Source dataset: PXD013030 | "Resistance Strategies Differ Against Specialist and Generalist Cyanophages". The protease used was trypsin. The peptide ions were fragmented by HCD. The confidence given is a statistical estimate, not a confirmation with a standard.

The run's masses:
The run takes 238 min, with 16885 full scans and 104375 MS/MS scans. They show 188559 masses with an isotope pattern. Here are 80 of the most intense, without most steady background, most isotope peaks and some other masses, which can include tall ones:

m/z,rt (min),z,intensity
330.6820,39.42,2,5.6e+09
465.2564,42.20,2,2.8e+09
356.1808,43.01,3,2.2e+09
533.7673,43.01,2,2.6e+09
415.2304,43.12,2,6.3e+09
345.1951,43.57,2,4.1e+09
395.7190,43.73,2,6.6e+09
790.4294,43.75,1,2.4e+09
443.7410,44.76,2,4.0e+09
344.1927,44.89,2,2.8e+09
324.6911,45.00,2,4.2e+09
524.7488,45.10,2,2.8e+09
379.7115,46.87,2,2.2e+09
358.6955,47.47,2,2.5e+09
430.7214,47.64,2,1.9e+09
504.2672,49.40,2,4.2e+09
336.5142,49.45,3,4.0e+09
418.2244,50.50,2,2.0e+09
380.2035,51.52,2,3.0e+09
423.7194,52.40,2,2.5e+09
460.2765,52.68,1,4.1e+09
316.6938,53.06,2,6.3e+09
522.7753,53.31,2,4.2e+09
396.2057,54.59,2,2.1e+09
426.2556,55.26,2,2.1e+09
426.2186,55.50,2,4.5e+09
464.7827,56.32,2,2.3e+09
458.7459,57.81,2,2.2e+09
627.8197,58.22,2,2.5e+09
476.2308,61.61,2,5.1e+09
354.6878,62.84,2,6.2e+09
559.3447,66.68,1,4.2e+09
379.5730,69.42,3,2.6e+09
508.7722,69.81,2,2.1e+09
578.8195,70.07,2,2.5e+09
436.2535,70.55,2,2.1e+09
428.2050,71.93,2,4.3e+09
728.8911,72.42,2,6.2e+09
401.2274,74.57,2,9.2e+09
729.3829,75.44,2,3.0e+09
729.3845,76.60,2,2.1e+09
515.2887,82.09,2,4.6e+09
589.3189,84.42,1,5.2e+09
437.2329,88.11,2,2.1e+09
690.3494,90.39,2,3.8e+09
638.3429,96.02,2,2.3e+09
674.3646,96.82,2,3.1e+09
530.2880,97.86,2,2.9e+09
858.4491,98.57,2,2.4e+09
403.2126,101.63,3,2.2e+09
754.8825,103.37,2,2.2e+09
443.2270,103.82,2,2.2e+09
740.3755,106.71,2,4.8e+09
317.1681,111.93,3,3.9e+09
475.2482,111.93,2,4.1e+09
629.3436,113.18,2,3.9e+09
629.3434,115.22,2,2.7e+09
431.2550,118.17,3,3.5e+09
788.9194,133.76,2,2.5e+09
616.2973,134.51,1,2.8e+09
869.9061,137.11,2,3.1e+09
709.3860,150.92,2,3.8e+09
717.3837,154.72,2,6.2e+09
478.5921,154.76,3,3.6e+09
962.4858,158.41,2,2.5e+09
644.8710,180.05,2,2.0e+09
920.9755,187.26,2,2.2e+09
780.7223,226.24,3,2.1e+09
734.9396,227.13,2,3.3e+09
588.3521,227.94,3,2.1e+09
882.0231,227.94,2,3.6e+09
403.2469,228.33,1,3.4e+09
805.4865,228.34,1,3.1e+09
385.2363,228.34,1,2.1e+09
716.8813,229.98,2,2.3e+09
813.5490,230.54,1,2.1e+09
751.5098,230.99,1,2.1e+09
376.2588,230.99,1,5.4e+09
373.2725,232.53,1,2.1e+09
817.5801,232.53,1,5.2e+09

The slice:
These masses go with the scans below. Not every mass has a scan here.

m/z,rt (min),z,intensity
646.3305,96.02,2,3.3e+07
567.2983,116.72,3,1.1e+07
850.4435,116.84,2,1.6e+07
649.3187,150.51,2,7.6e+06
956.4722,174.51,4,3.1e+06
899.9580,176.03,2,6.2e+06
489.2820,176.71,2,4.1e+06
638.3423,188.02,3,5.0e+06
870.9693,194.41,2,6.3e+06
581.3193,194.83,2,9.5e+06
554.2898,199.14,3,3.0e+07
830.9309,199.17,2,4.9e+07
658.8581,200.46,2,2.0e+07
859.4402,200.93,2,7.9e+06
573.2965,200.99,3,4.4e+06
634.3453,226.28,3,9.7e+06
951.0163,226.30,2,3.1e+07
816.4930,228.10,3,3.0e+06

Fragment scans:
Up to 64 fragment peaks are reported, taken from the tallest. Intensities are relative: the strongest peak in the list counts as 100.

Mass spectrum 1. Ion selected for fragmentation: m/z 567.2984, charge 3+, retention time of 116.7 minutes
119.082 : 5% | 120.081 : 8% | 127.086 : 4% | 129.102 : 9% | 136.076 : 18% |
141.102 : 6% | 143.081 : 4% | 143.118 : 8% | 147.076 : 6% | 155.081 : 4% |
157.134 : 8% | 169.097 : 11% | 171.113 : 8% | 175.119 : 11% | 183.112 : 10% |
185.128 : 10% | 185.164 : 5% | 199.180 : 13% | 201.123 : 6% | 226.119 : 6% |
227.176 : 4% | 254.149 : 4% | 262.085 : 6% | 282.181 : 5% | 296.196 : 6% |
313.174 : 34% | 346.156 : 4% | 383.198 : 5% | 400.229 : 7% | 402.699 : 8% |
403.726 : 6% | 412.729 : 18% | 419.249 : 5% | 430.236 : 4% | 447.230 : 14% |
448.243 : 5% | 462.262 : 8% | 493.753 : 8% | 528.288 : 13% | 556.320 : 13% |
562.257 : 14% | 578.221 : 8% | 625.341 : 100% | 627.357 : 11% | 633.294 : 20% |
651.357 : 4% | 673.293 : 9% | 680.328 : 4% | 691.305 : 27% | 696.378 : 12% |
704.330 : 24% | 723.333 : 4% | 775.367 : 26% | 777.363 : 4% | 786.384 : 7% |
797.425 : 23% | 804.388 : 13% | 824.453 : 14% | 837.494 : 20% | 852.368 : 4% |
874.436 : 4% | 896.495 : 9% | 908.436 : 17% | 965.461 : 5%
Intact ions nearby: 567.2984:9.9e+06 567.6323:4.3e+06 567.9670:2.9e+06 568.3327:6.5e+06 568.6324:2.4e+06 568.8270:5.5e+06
Top candidate: TC(+57.02)STQLLVTAPGAPQR [very strong]
Labelled peaks: y(1) = 175.12 | internal-APG = 226.12 | b(2) = 262.09 | y(6)++ = 313.17 | y(3) = 400.23 | y(5) = 528.29 | b(5) = 578.22 | y(6) = 625.34 | b(6)-H2O = 673.29 | b(6) = 691.31 | y(7) = 696.38 | b(7)-H2O = 786.38 | y(8) = 797.43 | b(7) = 804.39 | y(9) = 896.50

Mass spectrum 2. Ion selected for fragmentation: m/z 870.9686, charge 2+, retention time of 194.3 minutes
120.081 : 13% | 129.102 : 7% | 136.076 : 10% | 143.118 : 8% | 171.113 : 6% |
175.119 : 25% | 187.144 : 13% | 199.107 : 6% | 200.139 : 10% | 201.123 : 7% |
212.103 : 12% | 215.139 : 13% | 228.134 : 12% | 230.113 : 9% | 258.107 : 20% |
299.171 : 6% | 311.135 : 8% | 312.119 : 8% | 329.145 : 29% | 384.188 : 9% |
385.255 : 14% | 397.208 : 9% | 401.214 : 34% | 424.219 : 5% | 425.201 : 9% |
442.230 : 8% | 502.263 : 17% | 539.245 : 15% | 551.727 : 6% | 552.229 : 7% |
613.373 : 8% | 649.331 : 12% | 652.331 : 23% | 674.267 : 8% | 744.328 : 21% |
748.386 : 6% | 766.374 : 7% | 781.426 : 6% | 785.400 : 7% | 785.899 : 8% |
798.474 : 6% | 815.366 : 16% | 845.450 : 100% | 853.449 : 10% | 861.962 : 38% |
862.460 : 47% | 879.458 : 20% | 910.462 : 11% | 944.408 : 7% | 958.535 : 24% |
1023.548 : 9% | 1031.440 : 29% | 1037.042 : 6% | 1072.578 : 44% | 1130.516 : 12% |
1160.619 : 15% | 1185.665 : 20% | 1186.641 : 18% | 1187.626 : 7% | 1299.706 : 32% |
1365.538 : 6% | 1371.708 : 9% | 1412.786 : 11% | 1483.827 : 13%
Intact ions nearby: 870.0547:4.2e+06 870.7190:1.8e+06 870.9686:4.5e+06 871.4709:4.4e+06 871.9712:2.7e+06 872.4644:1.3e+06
Top candidate: QEALNLNLPVFTPER [very strong]
Labelled peaks: F immonium = 120.08 | internal-TP-CO = 171.11 | y(1) = 175.12 | internal-TP = 199.11 | internal-LN-CO = 200.14 | internal-LN = 228.13 | a(2) = 230.11 | b(2) = 258.11 | internal-ALN = 299.17 | b(3)-H2O = 311.14 | b(3)-NH3 = 312.12 | b(3) = 329.15 | y(3)-NH3 = 384.19 | y(3) = 401.21 | b(4)-H2O = 424.22 | b(4)-NH3 = 425.20 | b(4) = 442.23 | y(4) = 502.26 | b(5)-NH3 = 539.25 | y(5) = 649.33 | b(6)-NH3 = 652.33 | b(7)-NH3 = 766.37 | y(7) = 845.45 | parent-H2O++ = 861.96 | parent-NH3++ = 862.46 | b(8)-NH3 = 879.46 | y(8) = 958.54 | y(9) = 1072.58 | y(10) = 1185.67 | y(11) = 1299.71 | y(12) = 1412.79 | y(13) = 1483.83

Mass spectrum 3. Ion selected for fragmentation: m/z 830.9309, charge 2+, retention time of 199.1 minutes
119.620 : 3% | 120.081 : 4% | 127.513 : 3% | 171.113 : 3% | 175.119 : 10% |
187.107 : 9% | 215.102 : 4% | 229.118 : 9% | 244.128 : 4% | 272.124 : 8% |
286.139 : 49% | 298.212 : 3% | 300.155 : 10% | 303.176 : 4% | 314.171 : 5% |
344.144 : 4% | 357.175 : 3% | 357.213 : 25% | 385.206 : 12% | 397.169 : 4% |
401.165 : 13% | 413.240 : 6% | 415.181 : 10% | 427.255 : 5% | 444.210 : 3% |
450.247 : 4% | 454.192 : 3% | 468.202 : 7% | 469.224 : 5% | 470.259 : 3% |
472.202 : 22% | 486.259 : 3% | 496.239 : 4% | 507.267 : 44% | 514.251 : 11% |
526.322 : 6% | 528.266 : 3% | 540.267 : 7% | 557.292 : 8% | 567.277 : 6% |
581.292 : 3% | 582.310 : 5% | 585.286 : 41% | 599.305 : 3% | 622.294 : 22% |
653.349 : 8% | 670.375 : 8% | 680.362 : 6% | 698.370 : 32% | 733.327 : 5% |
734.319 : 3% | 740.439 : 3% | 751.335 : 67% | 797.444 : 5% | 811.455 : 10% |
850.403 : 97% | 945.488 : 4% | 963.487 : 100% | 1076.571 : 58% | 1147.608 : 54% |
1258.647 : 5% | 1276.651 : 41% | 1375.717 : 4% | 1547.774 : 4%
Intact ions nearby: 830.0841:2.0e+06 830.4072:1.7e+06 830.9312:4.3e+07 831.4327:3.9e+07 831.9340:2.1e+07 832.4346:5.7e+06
Top candidate: IGDVEALLVEDGFQR [very strong]
Labelled peaks: F immonium = 120.08 | b(2) = 171.11 | y(1) = 175.12 | internal-DV-CO = 187.11 | internal-DV = 215.10 | internal-VE = 229.12 | internal-GDV = 272.12 | b(3) = 286.14 | internal-ALL = 298.21 | internal-VEA = 300.16 | y(2) = 303.18 | internal-EAL = 314.17 | internal-DVE = 344.14 | a(4) = 357.21 | b(4) = 385.21 | internal-GDVE = 401.17 | internal-VEAL = 413.24 | internal-DVEA = 415.18 | internal-EALL = 427.26 | y(3) = 450.25 | b(5)-H2O = 496.24 | y(4) = 507.27 | b(5) = 514.25 | a(6) = 557.29 | b(6)-H2O = 567.28 | b(6) = 585.29 | y(5) = 622.29 | a(7) = 670.38 | b(7)-H2O = 680.36 | b(7) = 698.37 | y(6)-H2O = 733.33 | y(6) = 751.34 | b(8) = 811.46 | y(7) = 850.40 | y(8) = 963.49 | y(9) = 1076.57 | y(10) = 1147.61 | y(11)-H2O = 1258.65 | y(11) = 1276.65 | y(12) = 1375.72 | y(14) = 1547.77

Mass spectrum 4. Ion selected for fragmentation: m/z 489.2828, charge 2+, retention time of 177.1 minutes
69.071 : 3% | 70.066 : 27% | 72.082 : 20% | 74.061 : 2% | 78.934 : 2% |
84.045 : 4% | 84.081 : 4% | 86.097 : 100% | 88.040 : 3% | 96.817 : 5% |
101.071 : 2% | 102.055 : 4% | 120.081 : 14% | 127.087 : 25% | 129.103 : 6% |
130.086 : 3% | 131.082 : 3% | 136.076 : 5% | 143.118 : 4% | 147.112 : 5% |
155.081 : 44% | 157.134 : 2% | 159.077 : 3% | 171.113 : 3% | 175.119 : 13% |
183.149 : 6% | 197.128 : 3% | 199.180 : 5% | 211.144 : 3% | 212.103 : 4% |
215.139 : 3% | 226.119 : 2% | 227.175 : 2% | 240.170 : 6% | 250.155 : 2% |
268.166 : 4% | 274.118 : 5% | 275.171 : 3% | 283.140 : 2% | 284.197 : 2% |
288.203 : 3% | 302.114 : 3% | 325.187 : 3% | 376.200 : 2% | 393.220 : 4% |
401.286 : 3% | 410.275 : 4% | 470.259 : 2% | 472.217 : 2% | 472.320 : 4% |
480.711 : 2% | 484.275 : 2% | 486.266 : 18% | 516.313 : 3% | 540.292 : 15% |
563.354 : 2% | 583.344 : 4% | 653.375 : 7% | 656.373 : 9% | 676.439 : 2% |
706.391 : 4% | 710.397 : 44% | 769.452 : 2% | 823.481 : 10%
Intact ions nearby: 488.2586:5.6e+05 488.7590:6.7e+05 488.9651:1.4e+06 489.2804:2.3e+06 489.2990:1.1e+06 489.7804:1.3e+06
Top candidate: GPIGLFFAR [very strong]
Labelled peaks: P immonium = 70.07 | L/I immonium = 86.10 | F immonium = 120.08 | a(2) = 127.09 | internal-IG-CO = 143.12 | b(2) = 155.08 | internal-IG = 171.11 | y(1) = 175.12 | internal-PI-CO = 183.15 | internal-PI = 211.14 | a(3) = 240.17 | b(3)-H2O = 250.16 | b(3) = 268.17 | internal-IGL = 284.20 | b(4) = 325.19 | y(3)-NH3 = 376.20 | y(3) = 393.22 | y(4) = 540.29 | y(5) = 653.38 | y(6) = 710.40 | y(7) = 823.48

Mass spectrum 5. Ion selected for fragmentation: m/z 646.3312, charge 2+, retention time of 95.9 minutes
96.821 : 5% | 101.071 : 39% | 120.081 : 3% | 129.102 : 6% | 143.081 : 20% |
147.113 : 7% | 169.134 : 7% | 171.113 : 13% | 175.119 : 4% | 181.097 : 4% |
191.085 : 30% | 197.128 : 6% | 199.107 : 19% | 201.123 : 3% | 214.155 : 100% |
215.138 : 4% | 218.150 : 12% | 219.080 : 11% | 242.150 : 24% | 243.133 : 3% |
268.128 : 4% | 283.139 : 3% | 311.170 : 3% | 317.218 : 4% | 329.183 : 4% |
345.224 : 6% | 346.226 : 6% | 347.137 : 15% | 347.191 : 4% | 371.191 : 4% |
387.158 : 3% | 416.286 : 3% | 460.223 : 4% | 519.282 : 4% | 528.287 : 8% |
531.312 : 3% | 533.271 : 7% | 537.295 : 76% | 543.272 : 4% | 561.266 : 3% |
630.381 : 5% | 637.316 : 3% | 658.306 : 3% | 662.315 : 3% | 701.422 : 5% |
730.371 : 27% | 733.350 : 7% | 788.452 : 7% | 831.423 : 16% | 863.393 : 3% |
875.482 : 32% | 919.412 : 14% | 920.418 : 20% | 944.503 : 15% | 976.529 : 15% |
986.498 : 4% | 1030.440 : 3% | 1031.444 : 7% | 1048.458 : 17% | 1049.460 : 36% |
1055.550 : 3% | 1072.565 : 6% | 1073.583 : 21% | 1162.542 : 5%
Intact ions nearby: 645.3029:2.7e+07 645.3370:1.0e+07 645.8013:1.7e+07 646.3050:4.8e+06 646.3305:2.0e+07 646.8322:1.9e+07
Top candidate: SMPTSSAVDVVAK [very strong]
Labelled peaks: y(1)-H2O = 129.10 | y(1) = 147.11 | a(2) = 191.09 | y(2)-NH3 = 201.12 | y(2) = 218.15 | b(2) = 219.08 | y(3) = 317.22 | y(4) = 416.29 | y(11)-H2O++ = 528.29 | y(5) = 531.31 | y(11)++ = 537.30 | y(6) = 630.38 | y(7) = 701.42 | y(8) = 788.45 | y(9) = 875.48 | y(10) = 976.53 | y(11) = 1073.58

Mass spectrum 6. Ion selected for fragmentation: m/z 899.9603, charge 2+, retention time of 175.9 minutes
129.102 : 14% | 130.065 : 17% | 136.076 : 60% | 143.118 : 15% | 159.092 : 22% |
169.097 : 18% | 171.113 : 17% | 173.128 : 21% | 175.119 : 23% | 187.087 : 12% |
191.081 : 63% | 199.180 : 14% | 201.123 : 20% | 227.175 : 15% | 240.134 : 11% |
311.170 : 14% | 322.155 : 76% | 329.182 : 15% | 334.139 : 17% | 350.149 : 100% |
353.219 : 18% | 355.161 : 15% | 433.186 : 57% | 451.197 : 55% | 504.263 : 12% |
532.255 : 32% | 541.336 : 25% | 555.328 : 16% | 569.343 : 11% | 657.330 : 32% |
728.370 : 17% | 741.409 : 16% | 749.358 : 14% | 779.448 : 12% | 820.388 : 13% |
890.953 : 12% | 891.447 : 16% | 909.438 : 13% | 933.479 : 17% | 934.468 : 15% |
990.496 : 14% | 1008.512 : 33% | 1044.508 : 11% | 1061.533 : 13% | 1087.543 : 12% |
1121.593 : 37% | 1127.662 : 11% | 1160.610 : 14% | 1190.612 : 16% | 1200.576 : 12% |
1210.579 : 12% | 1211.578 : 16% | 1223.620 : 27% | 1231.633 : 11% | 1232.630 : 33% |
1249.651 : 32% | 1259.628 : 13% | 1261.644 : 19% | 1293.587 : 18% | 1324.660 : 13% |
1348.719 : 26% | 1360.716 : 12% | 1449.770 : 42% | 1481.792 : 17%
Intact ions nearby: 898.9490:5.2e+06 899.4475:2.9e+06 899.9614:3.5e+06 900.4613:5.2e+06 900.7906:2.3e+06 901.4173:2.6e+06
Top candidate: YWTVQLNDTHPAIAVA [strong]
Labelled peaks: Y immonium = 136.08 | W immonium = 159.09 | internal-PA = 169.10 | y(2)-H2O = 171.11 | internal-TV-CO = 173.13 | internal-TV = 201.12 | internal-TVQ-H2O = 311.17 | a(2) = 322.16 | internal-TVQ = 329.18 | b(2) = 350.15 | internal-PAIA = 353.22 | b(3)-H2O = 433.19 | b(3) = 451.20 | b(4)-H2O = 532.26 | y(6) = 541.34 | parent-H2O++ = 890.95 | parent-NH3++ = 891.45 | y(10)-H2O = 990.50 | y(10) = 1008.51 | y(11) = 1121.59 | y(12)-H2O = 1231.63 | y(12)-NH3 = 1232.63 | y(12) = 1249.65 | y(13) = 1348.72 | y(14) = 1449.77

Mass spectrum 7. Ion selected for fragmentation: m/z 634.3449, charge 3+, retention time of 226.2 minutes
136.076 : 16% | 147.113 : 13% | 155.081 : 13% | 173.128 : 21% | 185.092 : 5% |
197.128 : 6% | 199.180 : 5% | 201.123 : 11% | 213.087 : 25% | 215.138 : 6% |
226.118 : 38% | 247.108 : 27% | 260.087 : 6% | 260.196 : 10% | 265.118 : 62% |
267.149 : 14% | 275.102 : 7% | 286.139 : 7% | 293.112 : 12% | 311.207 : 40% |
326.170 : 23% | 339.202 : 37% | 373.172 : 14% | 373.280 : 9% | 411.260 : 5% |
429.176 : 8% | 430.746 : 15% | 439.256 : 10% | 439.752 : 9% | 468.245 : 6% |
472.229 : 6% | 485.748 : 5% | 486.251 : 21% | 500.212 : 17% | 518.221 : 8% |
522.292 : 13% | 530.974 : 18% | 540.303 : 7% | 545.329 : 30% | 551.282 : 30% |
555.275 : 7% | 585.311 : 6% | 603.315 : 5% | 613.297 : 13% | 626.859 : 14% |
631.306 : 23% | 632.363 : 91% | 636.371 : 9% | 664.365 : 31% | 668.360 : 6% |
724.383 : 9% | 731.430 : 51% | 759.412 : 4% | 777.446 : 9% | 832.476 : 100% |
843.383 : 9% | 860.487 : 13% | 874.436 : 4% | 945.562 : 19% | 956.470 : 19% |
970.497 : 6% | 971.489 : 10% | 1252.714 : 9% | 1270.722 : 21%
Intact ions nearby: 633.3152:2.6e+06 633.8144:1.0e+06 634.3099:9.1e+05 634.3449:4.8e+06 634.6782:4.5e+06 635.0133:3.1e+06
Top candidate: EYPGAIPDLLTVSGDLIK [very strong]
Labelled peaks: Y immonium = 136.08 | y(1) = 147.11 | internal-PG = 155.08 | internal-TV-CO = 173.13 | internal-PD-CO = 185.09 | internal-LT-H2O = 197.13 | internal-TV = 201.12 | internal-PD = 213.09 | internal-LT = 215.14 | internal-PGA = 226.12 | internal-SGD = 260.09 | y(2) = 260.20 | a(2) = 265.12 | b(2)-H2O = 275.10 | internal-GDL = 286.14 | b(2) = 293.11 | internal-IPD = 326.17 | internal-PGAI = 339.20 | internal-SGDL = 373.17 | y(3) = 373.28 | b(4)-H2O = 429.18 | internal-IPDL = 439.26 | b(5)-H2O = 500.21 | b(5) = 518.22 | internal-PDLLT = 540.30 | y(5) = 545.33 | internal-PGAIPD = 551.28 | a(6) = 603.32 | b(6)-H2O = 613.30 | y(12)-H2O++ = 626.86 | b(6) = 631.31 | y(6) = 632.36 | y(7) = 731.43 | y(8) = 832.48 | b(8) = 843.38 | y(9) = 945.56 | b(9) = 956.47 | y(12)-H2O = 1252.71 | y(12) = 1270.72

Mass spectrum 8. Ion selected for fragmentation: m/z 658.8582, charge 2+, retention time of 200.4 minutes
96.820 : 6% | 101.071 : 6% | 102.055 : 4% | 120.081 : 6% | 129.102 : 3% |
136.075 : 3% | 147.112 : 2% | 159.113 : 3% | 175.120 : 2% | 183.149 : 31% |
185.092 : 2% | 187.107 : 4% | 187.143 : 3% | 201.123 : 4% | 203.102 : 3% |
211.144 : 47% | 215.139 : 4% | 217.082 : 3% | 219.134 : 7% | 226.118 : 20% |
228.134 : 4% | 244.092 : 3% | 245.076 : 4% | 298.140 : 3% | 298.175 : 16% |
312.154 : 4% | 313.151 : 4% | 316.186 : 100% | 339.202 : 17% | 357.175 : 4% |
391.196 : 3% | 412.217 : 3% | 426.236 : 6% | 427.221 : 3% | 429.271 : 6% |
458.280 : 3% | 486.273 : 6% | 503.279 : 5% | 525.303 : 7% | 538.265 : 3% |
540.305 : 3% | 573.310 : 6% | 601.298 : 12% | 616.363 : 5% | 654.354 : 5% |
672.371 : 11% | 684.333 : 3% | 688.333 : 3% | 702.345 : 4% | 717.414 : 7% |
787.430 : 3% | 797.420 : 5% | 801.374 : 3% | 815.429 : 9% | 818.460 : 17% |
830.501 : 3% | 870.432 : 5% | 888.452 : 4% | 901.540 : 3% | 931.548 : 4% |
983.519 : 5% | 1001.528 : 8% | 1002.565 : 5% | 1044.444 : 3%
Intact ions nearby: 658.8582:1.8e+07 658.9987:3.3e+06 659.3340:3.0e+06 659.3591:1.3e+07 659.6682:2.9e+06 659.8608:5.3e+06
Top candidate: VSPQLFDTLPLS [very strong]
Labelled peaks: Q immonium = 101.07 | F immonium = 120.08 | a(2) = 159.11 | b(2) = 187.11 | y(2)-H2O = 201.12 | y(2) = 219.13 | y(3)-H2O = 298.18 | internal-SPQ = 313.15 | y(3) = 316.19 | internal-PQL = 339.20 | b(4) = 412.22 | internal-SPQL = 426.24 | internal-DTLP = 427.22 | y(4) = 429.27 | internal-PQLF = 486.27 | b(5) = 525.30 | internal-PQLFD = 601.30 | b(6)-H2O = 654.35 | b(6) = 672.37 | internal-PQLFDT = 702.35 | b(8)-H2O = 870.43 | b(8) = 888.45 | b(9)-H2O = 983.52 | b(9) = 1001.53

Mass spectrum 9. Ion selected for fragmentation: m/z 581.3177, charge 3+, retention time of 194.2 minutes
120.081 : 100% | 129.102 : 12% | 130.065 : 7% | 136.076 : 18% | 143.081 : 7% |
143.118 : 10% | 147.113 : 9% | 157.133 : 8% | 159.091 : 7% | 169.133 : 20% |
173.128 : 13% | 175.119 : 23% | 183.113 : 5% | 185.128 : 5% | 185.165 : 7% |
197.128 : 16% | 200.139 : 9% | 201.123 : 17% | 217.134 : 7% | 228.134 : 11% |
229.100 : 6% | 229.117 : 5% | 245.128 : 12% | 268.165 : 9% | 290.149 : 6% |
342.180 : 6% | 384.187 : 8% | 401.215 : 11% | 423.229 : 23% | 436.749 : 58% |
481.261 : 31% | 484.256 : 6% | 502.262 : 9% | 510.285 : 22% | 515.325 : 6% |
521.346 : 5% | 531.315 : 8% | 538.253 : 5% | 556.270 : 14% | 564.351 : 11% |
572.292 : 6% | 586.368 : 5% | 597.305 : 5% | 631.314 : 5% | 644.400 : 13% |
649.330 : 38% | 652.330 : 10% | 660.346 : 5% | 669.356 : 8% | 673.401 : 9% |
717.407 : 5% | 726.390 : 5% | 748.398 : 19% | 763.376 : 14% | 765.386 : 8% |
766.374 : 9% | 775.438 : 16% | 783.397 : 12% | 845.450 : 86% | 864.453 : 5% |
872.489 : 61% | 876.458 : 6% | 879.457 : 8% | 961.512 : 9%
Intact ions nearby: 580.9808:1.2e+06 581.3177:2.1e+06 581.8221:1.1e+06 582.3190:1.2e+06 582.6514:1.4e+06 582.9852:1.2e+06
Top candidate: QEALNLNLPVFTPER selected as M+1 [very strong]
Labelled peaks: F immonium = 120.08 | internal-AL-CO = 157.13 | internal-PV-CO = 169.13 | y(1) = 175.12 | internal-AL = 185.13 | internal-PV = 197.13 | internal-LN-CO = 200.14 | internal-LN = 228.13 | y(3)-NH3 = 384.19 | y(3) = 401.22 | y(7)++ = 423.23 | y(4)-H2O = 484.26 | y(4) = 502.26 | b(5) = 556.27 | y(5)-H2O = 631.31 | y(5) = 649.33 | b(6)-NH3 = 652.33 | b(6) = 669.36 | y(6) = 748.40 | b(7)-H2O = 765.39 | b(7)-NH3 = 766.37 | b(7) = 783.40 | y(7) = 845.45 | b(8)-NH3 = 879.46

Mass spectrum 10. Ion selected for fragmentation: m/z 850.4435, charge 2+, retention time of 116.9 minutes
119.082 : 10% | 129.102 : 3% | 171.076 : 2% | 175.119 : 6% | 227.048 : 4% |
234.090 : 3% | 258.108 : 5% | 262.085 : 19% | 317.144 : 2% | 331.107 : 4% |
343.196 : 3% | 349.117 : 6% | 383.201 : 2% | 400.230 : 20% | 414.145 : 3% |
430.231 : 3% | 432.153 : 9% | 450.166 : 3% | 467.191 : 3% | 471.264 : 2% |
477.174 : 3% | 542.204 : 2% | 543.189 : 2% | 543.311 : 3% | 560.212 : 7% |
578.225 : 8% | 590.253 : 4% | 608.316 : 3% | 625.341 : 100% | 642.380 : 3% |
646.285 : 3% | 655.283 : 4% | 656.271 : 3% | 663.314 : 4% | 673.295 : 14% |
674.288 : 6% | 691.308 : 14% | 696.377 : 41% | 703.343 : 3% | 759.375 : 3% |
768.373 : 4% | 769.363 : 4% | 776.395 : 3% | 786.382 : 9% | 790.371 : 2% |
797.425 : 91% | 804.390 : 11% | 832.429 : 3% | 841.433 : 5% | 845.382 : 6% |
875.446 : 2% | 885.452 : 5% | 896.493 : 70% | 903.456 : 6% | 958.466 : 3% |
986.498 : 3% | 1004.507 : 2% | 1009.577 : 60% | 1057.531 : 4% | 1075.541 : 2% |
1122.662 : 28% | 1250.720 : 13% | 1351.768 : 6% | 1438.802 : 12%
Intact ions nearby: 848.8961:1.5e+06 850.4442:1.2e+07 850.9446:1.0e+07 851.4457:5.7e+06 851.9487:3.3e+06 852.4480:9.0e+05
Same neutral mass as scan 1, at another charge and at about the same time. The peaks in common include scan 1's b(6), b(7), y(1), y(3), y(6), y(7), y(8) and y(9).
Top candidate: TC(+57.02)STQLLVTAPGAPQR [very strong]
Labelled peaks: y(1) = 175.12 | a(2) = 234.09 | b(2) = 262.09 | internal-STQ = 317.14 | b(3)-H2O = 331.11 | internal-TQL = 343.20 | b(3) = 349.12 | y(3)-NH3 = 383.20 | y(3) = 400.23 | internal-STQL = 430.23 | b(4)-H2O = 432.15 | b(4) = 450.17 | y(4) = 471.26 | internal-C(+57.02)STQ = 477.17 | b(5)-H2O = 560.21 | b(5) = 578.23 | y(6)-NH3 = 608.32 | y(6) = 625.34 | a(6) = 663.31 | b(6)-H2O = 673.30 | b(6) = 691.31 | y(7) = 696.38 | a(7) = 776.40 | b(7)-H2O = 786.38 | y(8) = 797.43 | b(7) = 804.39 | parent-H2O++ = 841.43 | b(8)-H2O = 885.45 | y(9) = 896.49 | b(8) = 903.46 | b(9)-H2O = 986.50 | b(9) = 1004.51 | y(10) = 1009.58 | b(10)-H2O = 1057.53 | b(10) = 1075.54 | y(11) = 1122.66 | y(12) = 1250.72 | y(13) = 1351.77 | y(14) = 1438.80

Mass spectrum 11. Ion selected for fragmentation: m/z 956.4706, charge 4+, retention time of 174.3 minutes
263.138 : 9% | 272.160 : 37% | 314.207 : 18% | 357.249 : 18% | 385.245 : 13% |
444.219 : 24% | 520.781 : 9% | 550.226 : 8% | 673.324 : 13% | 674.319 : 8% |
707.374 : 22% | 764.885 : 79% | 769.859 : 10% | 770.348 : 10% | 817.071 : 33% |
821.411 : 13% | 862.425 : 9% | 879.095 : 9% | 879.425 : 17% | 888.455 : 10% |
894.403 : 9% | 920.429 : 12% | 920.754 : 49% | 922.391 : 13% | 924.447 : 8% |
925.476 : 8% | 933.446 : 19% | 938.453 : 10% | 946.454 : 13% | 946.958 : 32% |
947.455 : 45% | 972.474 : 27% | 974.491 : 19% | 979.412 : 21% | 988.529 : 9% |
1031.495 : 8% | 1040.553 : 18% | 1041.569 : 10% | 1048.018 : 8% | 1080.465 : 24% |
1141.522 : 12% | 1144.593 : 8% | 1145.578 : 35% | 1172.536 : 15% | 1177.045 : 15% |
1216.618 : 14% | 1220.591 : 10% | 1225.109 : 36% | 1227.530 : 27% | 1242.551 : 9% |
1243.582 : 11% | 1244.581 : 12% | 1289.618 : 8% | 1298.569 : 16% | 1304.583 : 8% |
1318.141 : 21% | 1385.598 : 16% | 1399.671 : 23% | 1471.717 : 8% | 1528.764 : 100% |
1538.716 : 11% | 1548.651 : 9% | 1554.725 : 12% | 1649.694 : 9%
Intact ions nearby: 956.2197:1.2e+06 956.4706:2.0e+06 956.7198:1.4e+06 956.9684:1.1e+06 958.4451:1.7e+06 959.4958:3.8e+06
Top candidate: TLVFSSTSTVYGEPEQFPLHEGMATAPVHPYAQTK selected as M+2 [strong]
Labelled peaks: b(3) = 314.21 | y(9)++ = 520.78 | y(6) = 707.37 | y(22)+++ = 817.07 | y(24)+++ = 879.10 | y(24)+++ isotope = 879.43 | y(8)-H2O = 925.48 | y(25)+++ = 933.45 | y(18)++ = 974.49 | y(9) = 1040.55 | y(19)++ = 1048.02 | y(22)++ = 1225.11 | y(23)++ = 1289.62 | y(24)++ = 1318.14 | y(25)++ = 1399.67 | y(14) = 1471.72

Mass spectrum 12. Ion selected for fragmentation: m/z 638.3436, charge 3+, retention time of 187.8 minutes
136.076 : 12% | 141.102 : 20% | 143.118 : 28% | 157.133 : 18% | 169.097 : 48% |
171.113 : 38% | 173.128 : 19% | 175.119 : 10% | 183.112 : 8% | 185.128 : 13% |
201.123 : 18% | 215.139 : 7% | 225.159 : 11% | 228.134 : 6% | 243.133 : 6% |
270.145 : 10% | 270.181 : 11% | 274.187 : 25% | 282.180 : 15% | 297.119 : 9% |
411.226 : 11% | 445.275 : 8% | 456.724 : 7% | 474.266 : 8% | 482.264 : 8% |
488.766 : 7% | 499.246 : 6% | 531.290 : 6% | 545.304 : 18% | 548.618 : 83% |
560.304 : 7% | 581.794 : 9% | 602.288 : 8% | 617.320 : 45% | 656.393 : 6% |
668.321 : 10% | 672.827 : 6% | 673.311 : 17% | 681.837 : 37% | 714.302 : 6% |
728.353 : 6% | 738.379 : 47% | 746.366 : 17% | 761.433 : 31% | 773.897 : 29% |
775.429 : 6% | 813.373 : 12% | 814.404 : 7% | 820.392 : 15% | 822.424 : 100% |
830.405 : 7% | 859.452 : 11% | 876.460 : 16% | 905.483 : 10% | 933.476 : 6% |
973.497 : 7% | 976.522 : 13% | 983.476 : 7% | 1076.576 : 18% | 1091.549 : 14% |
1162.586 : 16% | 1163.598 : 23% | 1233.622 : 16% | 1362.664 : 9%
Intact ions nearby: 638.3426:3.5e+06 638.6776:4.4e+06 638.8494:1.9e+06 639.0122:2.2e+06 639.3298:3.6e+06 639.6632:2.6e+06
Top candidate: GLVPAIEAADAMTKAAEVR [very strong]
Labelled peaks: internal-PA-CO = 141.10 | a(2) = 143.12 | internal-AI-CO = 157.13 | internal-PA = 169.10 | b(2) = 171.11 | y(1) = 175.12 | internal-AI = 185.13 | internal-IE-CO = 215.14 | internal-IE = 243.13 | b(3) = 270.18 | y(2) = 274.19 | internal-PAI = 282.18 | internal-PAIE = 411.23 | y(4) = 474.27 | y(9)++ = 488.77 | y(5) = 545.30 | y(16)+++ = 548.62 | y(11)++ = 581.79 | y(12)++ = 617.32 | y(13)-H2O++ = 672.83 | y(13)++ = 681.84 | y(14)++ = 738.38 | y(15)++ = 773.90 | y(16)++ = 822.42 | y(8) = 905.48 | y(9) = 976.52 | y(10) = 1091.55 | y(11) = 1162.59 | y(11) isotope = 1163.60 | y(12) = 1233.62 | y(13) = 1362.66

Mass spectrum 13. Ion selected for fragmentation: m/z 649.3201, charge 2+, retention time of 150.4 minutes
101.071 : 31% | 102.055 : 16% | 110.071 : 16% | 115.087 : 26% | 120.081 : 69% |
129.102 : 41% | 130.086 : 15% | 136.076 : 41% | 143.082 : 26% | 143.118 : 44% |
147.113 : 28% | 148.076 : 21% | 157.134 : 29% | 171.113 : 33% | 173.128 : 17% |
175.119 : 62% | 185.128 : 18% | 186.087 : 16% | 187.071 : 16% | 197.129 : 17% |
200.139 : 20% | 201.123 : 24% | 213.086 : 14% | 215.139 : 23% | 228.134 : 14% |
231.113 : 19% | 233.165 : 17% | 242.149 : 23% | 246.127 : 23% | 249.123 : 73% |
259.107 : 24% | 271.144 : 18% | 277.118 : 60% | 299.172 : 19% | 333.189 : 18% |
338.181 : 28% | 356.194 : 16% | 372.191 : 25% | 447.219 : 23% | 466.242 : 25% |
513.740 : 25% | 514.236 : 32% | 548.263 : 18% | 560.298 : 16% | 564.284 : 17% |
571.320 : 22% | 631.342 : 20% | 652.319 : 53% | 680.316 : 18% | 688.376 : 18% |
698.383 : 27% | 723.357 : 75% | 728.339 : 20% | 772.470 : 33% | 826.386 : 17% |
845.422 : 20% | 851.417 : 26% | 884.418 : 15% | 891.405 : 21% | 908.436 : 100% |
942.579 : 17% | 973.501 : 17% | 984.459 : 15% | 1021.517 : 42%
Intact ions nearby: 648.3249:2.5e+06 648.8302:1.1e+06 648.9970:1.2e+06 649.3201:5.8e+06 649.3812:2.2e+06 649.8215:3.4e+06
Top candidate: EFLGQAWQYR [very strong]
Labelled peaks: Q immonium = 101.07 | a(1) = 102.06 | F immonium = 120.08 | Y immonium = 136.08 | internal-LG-CO = 143.12 | internal-LG = 171.11 | y(1) = 175.12 | internal-GQ = 186.09 | a(2) = 249.12 | b(2)-H2O = 259.11 | b(2) = 277.12 | internal-LGQ = 299.17 | y(2) = 338.18 | b(3)-H2O = 372.19 | b(4) = 447.22 | y(3) = 466.24 | internal-QAWQ = 514.24 | y(4) = 652.32 | y(5) = 723.36 | y(6) = 851.42 | y(7)-NH3 = 891.41 | y(7) = 908.44 | y(8) = 1021.52

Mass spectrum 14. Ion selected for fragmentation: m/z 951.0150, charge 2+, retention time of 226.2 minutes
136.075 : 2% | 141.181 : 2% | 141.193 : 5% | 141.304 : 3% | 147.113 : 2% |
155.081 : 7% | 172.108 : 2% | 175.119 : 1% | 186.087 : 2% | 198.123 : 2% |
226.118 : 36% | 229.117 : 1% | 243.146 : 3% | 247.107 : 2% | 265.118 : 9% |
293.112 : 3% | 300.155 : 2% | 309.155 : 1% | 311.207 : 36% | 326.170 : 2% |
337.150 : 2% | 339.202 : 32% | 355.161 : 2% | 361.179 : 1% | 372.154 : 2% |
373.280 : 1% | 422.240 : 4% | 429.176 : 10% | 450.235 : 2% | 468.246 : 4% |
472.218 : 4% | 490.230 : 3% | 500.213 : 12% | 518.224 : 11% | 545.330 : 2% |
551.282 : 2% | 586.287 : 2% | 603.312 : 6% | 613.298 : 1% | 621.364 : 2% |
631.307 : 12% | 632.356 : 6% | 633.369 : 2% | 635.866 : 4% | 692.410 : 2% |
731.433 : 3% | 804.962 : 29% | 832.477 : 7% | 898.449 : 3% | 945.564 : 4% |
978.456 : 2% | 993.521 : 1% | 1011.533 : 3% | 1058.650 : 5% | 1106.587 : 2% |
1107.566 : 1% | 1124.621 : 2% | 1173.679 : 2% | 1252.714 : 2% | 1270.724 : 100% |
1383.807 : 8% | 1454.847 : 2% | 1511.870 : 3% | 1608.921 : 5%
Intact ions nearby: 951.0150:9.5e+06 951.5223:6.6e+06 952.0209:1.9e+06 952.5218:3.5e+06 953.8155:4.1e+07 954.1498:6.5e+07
The same neutral mass as scan 7, at another charge and at about the same time. The peaks in common include that scan's y(1), y(3), y(5), y(6), y(7), y(8), y(9) and y(12).
Top candidate: EYPGAIPDLLTVSGDLIK [very strong]
Labelled peaks: Y immonium = 136.08 | y(1) = 147.11 | internal-PG = 155.08 | internal-PGA = 226.12 | internal-DL = 229.12 | a(2) = 265.12 | b(2) = 293.11 | internal-IPD = 326.17 | internal-PGAI = 339.20 | b(3)-H2O = 372.15 | y(3) = 373.28 | b(4)-H2O = 429.18 | a(5) = 490.23 | b(5)-H2O = 500.21 | b(5) = 518.22 | y(5) = 545.33 | internal-PGAIPD = 551.28 | a(6) = 603.31 | b(6)-H2O = 613.30 | b(6) = 631.31 | y(6) = 632.36 | y(12)++ = 635.87 | y(13)++ = 692.41 | y(7) = 731.43 | y(16)++ = 804.96 | y(8) = 832.48 | y(9) = 945.56 | y(10) = 1058.65 | y(11) = 1173.68 | y(12)-H2O = 1252.71 | y(12) = 1270.72 | y(13) = 1383.81 | y(14) = 1454.85 | y(15) = 1511.87 | y(16) = 1608.92

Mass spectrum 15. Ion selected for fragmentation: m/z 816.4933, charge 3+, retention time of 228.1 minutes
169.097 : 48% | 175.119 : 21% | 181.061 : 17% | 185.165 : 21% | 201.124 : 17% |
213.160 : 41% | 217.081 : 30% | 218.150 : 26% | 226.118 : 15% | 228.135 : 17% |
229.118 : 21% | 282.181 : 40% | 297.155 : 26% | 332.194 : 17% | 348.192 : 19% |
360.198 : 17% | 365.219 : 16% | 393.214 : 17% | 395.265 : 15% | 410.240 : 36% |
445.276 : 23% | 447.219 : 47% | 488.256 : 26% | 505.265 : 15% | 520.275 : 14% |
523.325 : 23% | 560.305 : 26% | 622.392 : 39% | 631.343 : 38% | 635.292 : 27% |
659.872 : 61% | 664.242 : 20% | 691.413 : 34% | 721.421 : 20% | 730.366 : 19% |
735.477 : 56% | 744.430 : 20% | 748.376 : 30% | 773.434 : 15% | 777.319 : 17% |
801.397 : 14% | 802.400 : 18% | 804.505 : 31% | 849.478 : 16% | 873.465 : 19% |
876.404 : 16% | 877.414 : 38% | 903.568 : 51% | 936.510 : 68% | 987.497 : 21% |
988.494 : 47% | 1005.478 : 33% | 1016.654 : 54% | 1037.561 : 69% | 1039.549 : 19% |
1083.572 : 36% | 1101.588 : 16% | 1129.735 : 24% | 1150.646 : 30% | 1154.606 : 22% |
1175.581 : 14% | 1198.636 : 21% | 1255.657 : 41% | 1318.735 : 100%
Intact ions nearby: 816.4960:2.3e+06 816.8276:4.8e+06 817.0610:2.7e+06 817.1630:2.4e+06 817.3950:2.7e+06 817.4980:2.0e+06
Top candidate: IVLPQALPAILPALTSQYLNLAK [very strong]
Labelled peaks: a(2) = 185.17 | y(2)-NH3 = 201.12 | b(2) = 213.16 | y(2) = 218.15 | internal-ALP = 282.18 | internal-PQA = 297.16 | internal-LPAI = 395.27 | internal-LPQA = 410.24 | y(4) = 445.28 | b(6) = 622.39 | y(12)++ = 659.87 | y(6) = 721.42 | b(7) = 735.48 | y(7) = 849.48 | b(9) = 903.57 | y(8) = 936.51 | b(10) = 1016.65 | y(9) = 1037.56 | b(11) = 1129.74 | y(10) = 1150.65 | y(12) = 1318.74

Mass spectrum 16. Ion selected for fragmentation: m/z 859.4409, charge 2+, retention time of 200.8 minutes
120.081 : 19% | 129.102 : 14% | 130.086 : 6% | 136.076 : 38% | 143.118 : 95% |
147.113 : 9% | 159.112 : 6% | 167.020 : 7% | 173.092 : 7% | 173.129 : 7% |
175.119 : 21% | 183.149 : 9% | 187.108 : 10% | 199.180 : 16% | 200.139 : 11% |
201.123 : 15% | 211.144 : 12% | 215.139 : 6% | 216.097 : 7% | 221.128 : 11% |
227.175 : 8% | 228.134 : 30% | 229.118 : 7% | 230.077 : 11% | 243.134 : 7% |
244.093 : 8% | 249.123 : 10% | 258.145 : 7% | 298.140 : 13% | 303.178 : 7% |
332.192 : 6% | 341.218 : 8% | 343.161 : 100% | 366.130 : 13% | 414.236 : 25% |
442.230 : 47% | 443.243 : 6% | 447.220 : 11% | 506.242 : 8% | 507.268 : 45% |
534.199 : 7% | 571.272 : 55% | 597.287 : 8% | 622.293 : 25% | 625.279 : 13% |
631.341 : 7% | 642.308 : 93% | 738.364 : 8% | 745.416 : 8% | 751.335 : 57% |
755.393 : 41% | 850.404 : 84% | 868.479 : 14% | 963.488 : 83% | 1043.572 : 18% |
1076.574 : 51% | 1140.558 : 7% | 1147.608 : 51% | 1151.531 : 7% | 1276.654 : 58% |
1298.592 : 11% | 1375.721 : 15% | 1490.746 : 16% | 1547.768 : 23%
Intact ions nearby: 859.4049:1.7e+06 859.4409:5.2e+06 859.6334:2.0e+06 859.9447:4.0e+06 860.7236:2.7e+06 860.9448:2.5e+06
Compared with scan 3, this peptide measures about 57.02 Da heavier. Recurring here: that scan's y(6), y(7), y(8), y(9), y(10), y(11), y(12) and y(14). Moved by the same mass: scan 3's b(2) to 228.13, b(3) to 343.16, b(4) to 442.23, b(5) to 571.27, b(6) to 642.31.
Top candidate: (+57.02)-IGDVEALLVEDGFQR [strong]
Labelled peaks: F immonium = 120.08 | a(1) = 143.12 | y(1) = 175.12 | internal-LL-CO = 199.18 | a(2) = 200.14 | internal-VE-CO = 201.12 | internal-LL = 227.18 | b(2) = 228.13 | internal-VE = 229.12 | y(2) = 303.18 | b(3) = 343.16 | a(4) = 414.24 | b(4) = 442.23 | y(4) = 507.27 | b(5) = 571.27 | y(5) = 622.29 | b(6) = 642.31 | y(6) = 751.34 | b(7) = 755.39 | y(7) = 850.40 | b(8) = 868.48 | y(8) = 963.49 | y(9) = 1076.57 | y(10) = 1147.61 | y(11) = 1276.65 | y(12) = 1375.72 | y(13) = 1490.75 | y(14) = 1547.77

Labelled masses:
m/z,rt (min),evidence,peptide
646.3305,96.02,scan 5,SMPTSSAVDVVAK
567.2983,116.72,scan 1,TC(+57.02)STQLLVTAPGAPQR
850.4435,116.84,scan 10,TC(+57.02)STQLLVTAPGAPQR
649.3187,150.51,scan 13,EFLGQAWQYR
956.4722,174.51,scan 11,TLVFSSTSTVYGEPEQFPLHEGMATAPVHPYAQTK selected as M+2
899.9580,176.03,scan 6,YWTVQLNDTHPAIAVA
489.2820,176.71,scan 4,GPIGLFFAR
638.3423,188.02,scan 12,GLVPAIEAADAMTKAAEVR
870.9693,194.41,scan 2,QEALNLNLPVFTPER
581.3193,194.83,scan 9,QEALNLNLPVFTPER selected as M+1
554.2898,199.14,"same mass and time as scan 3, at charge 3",IGDVEALLVEDGFQR
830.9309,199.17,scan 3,IGDVEALLVEDGFQR
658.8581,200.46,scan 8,VSPQLFDTLPLS
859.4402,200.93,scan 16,(+57.02)-IGDVEALLVEDGFQR
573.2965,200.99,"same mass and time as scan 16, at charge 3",(+57.02)-IGDVEALLVEDGFQR
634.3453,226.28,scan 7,EYPGAIPDLLTVSGDLIK
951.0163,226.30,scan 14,EYPGAIPDLLTVSGDLIK
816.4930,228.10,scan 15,IVLPQALPAILPALTSQYLNLAK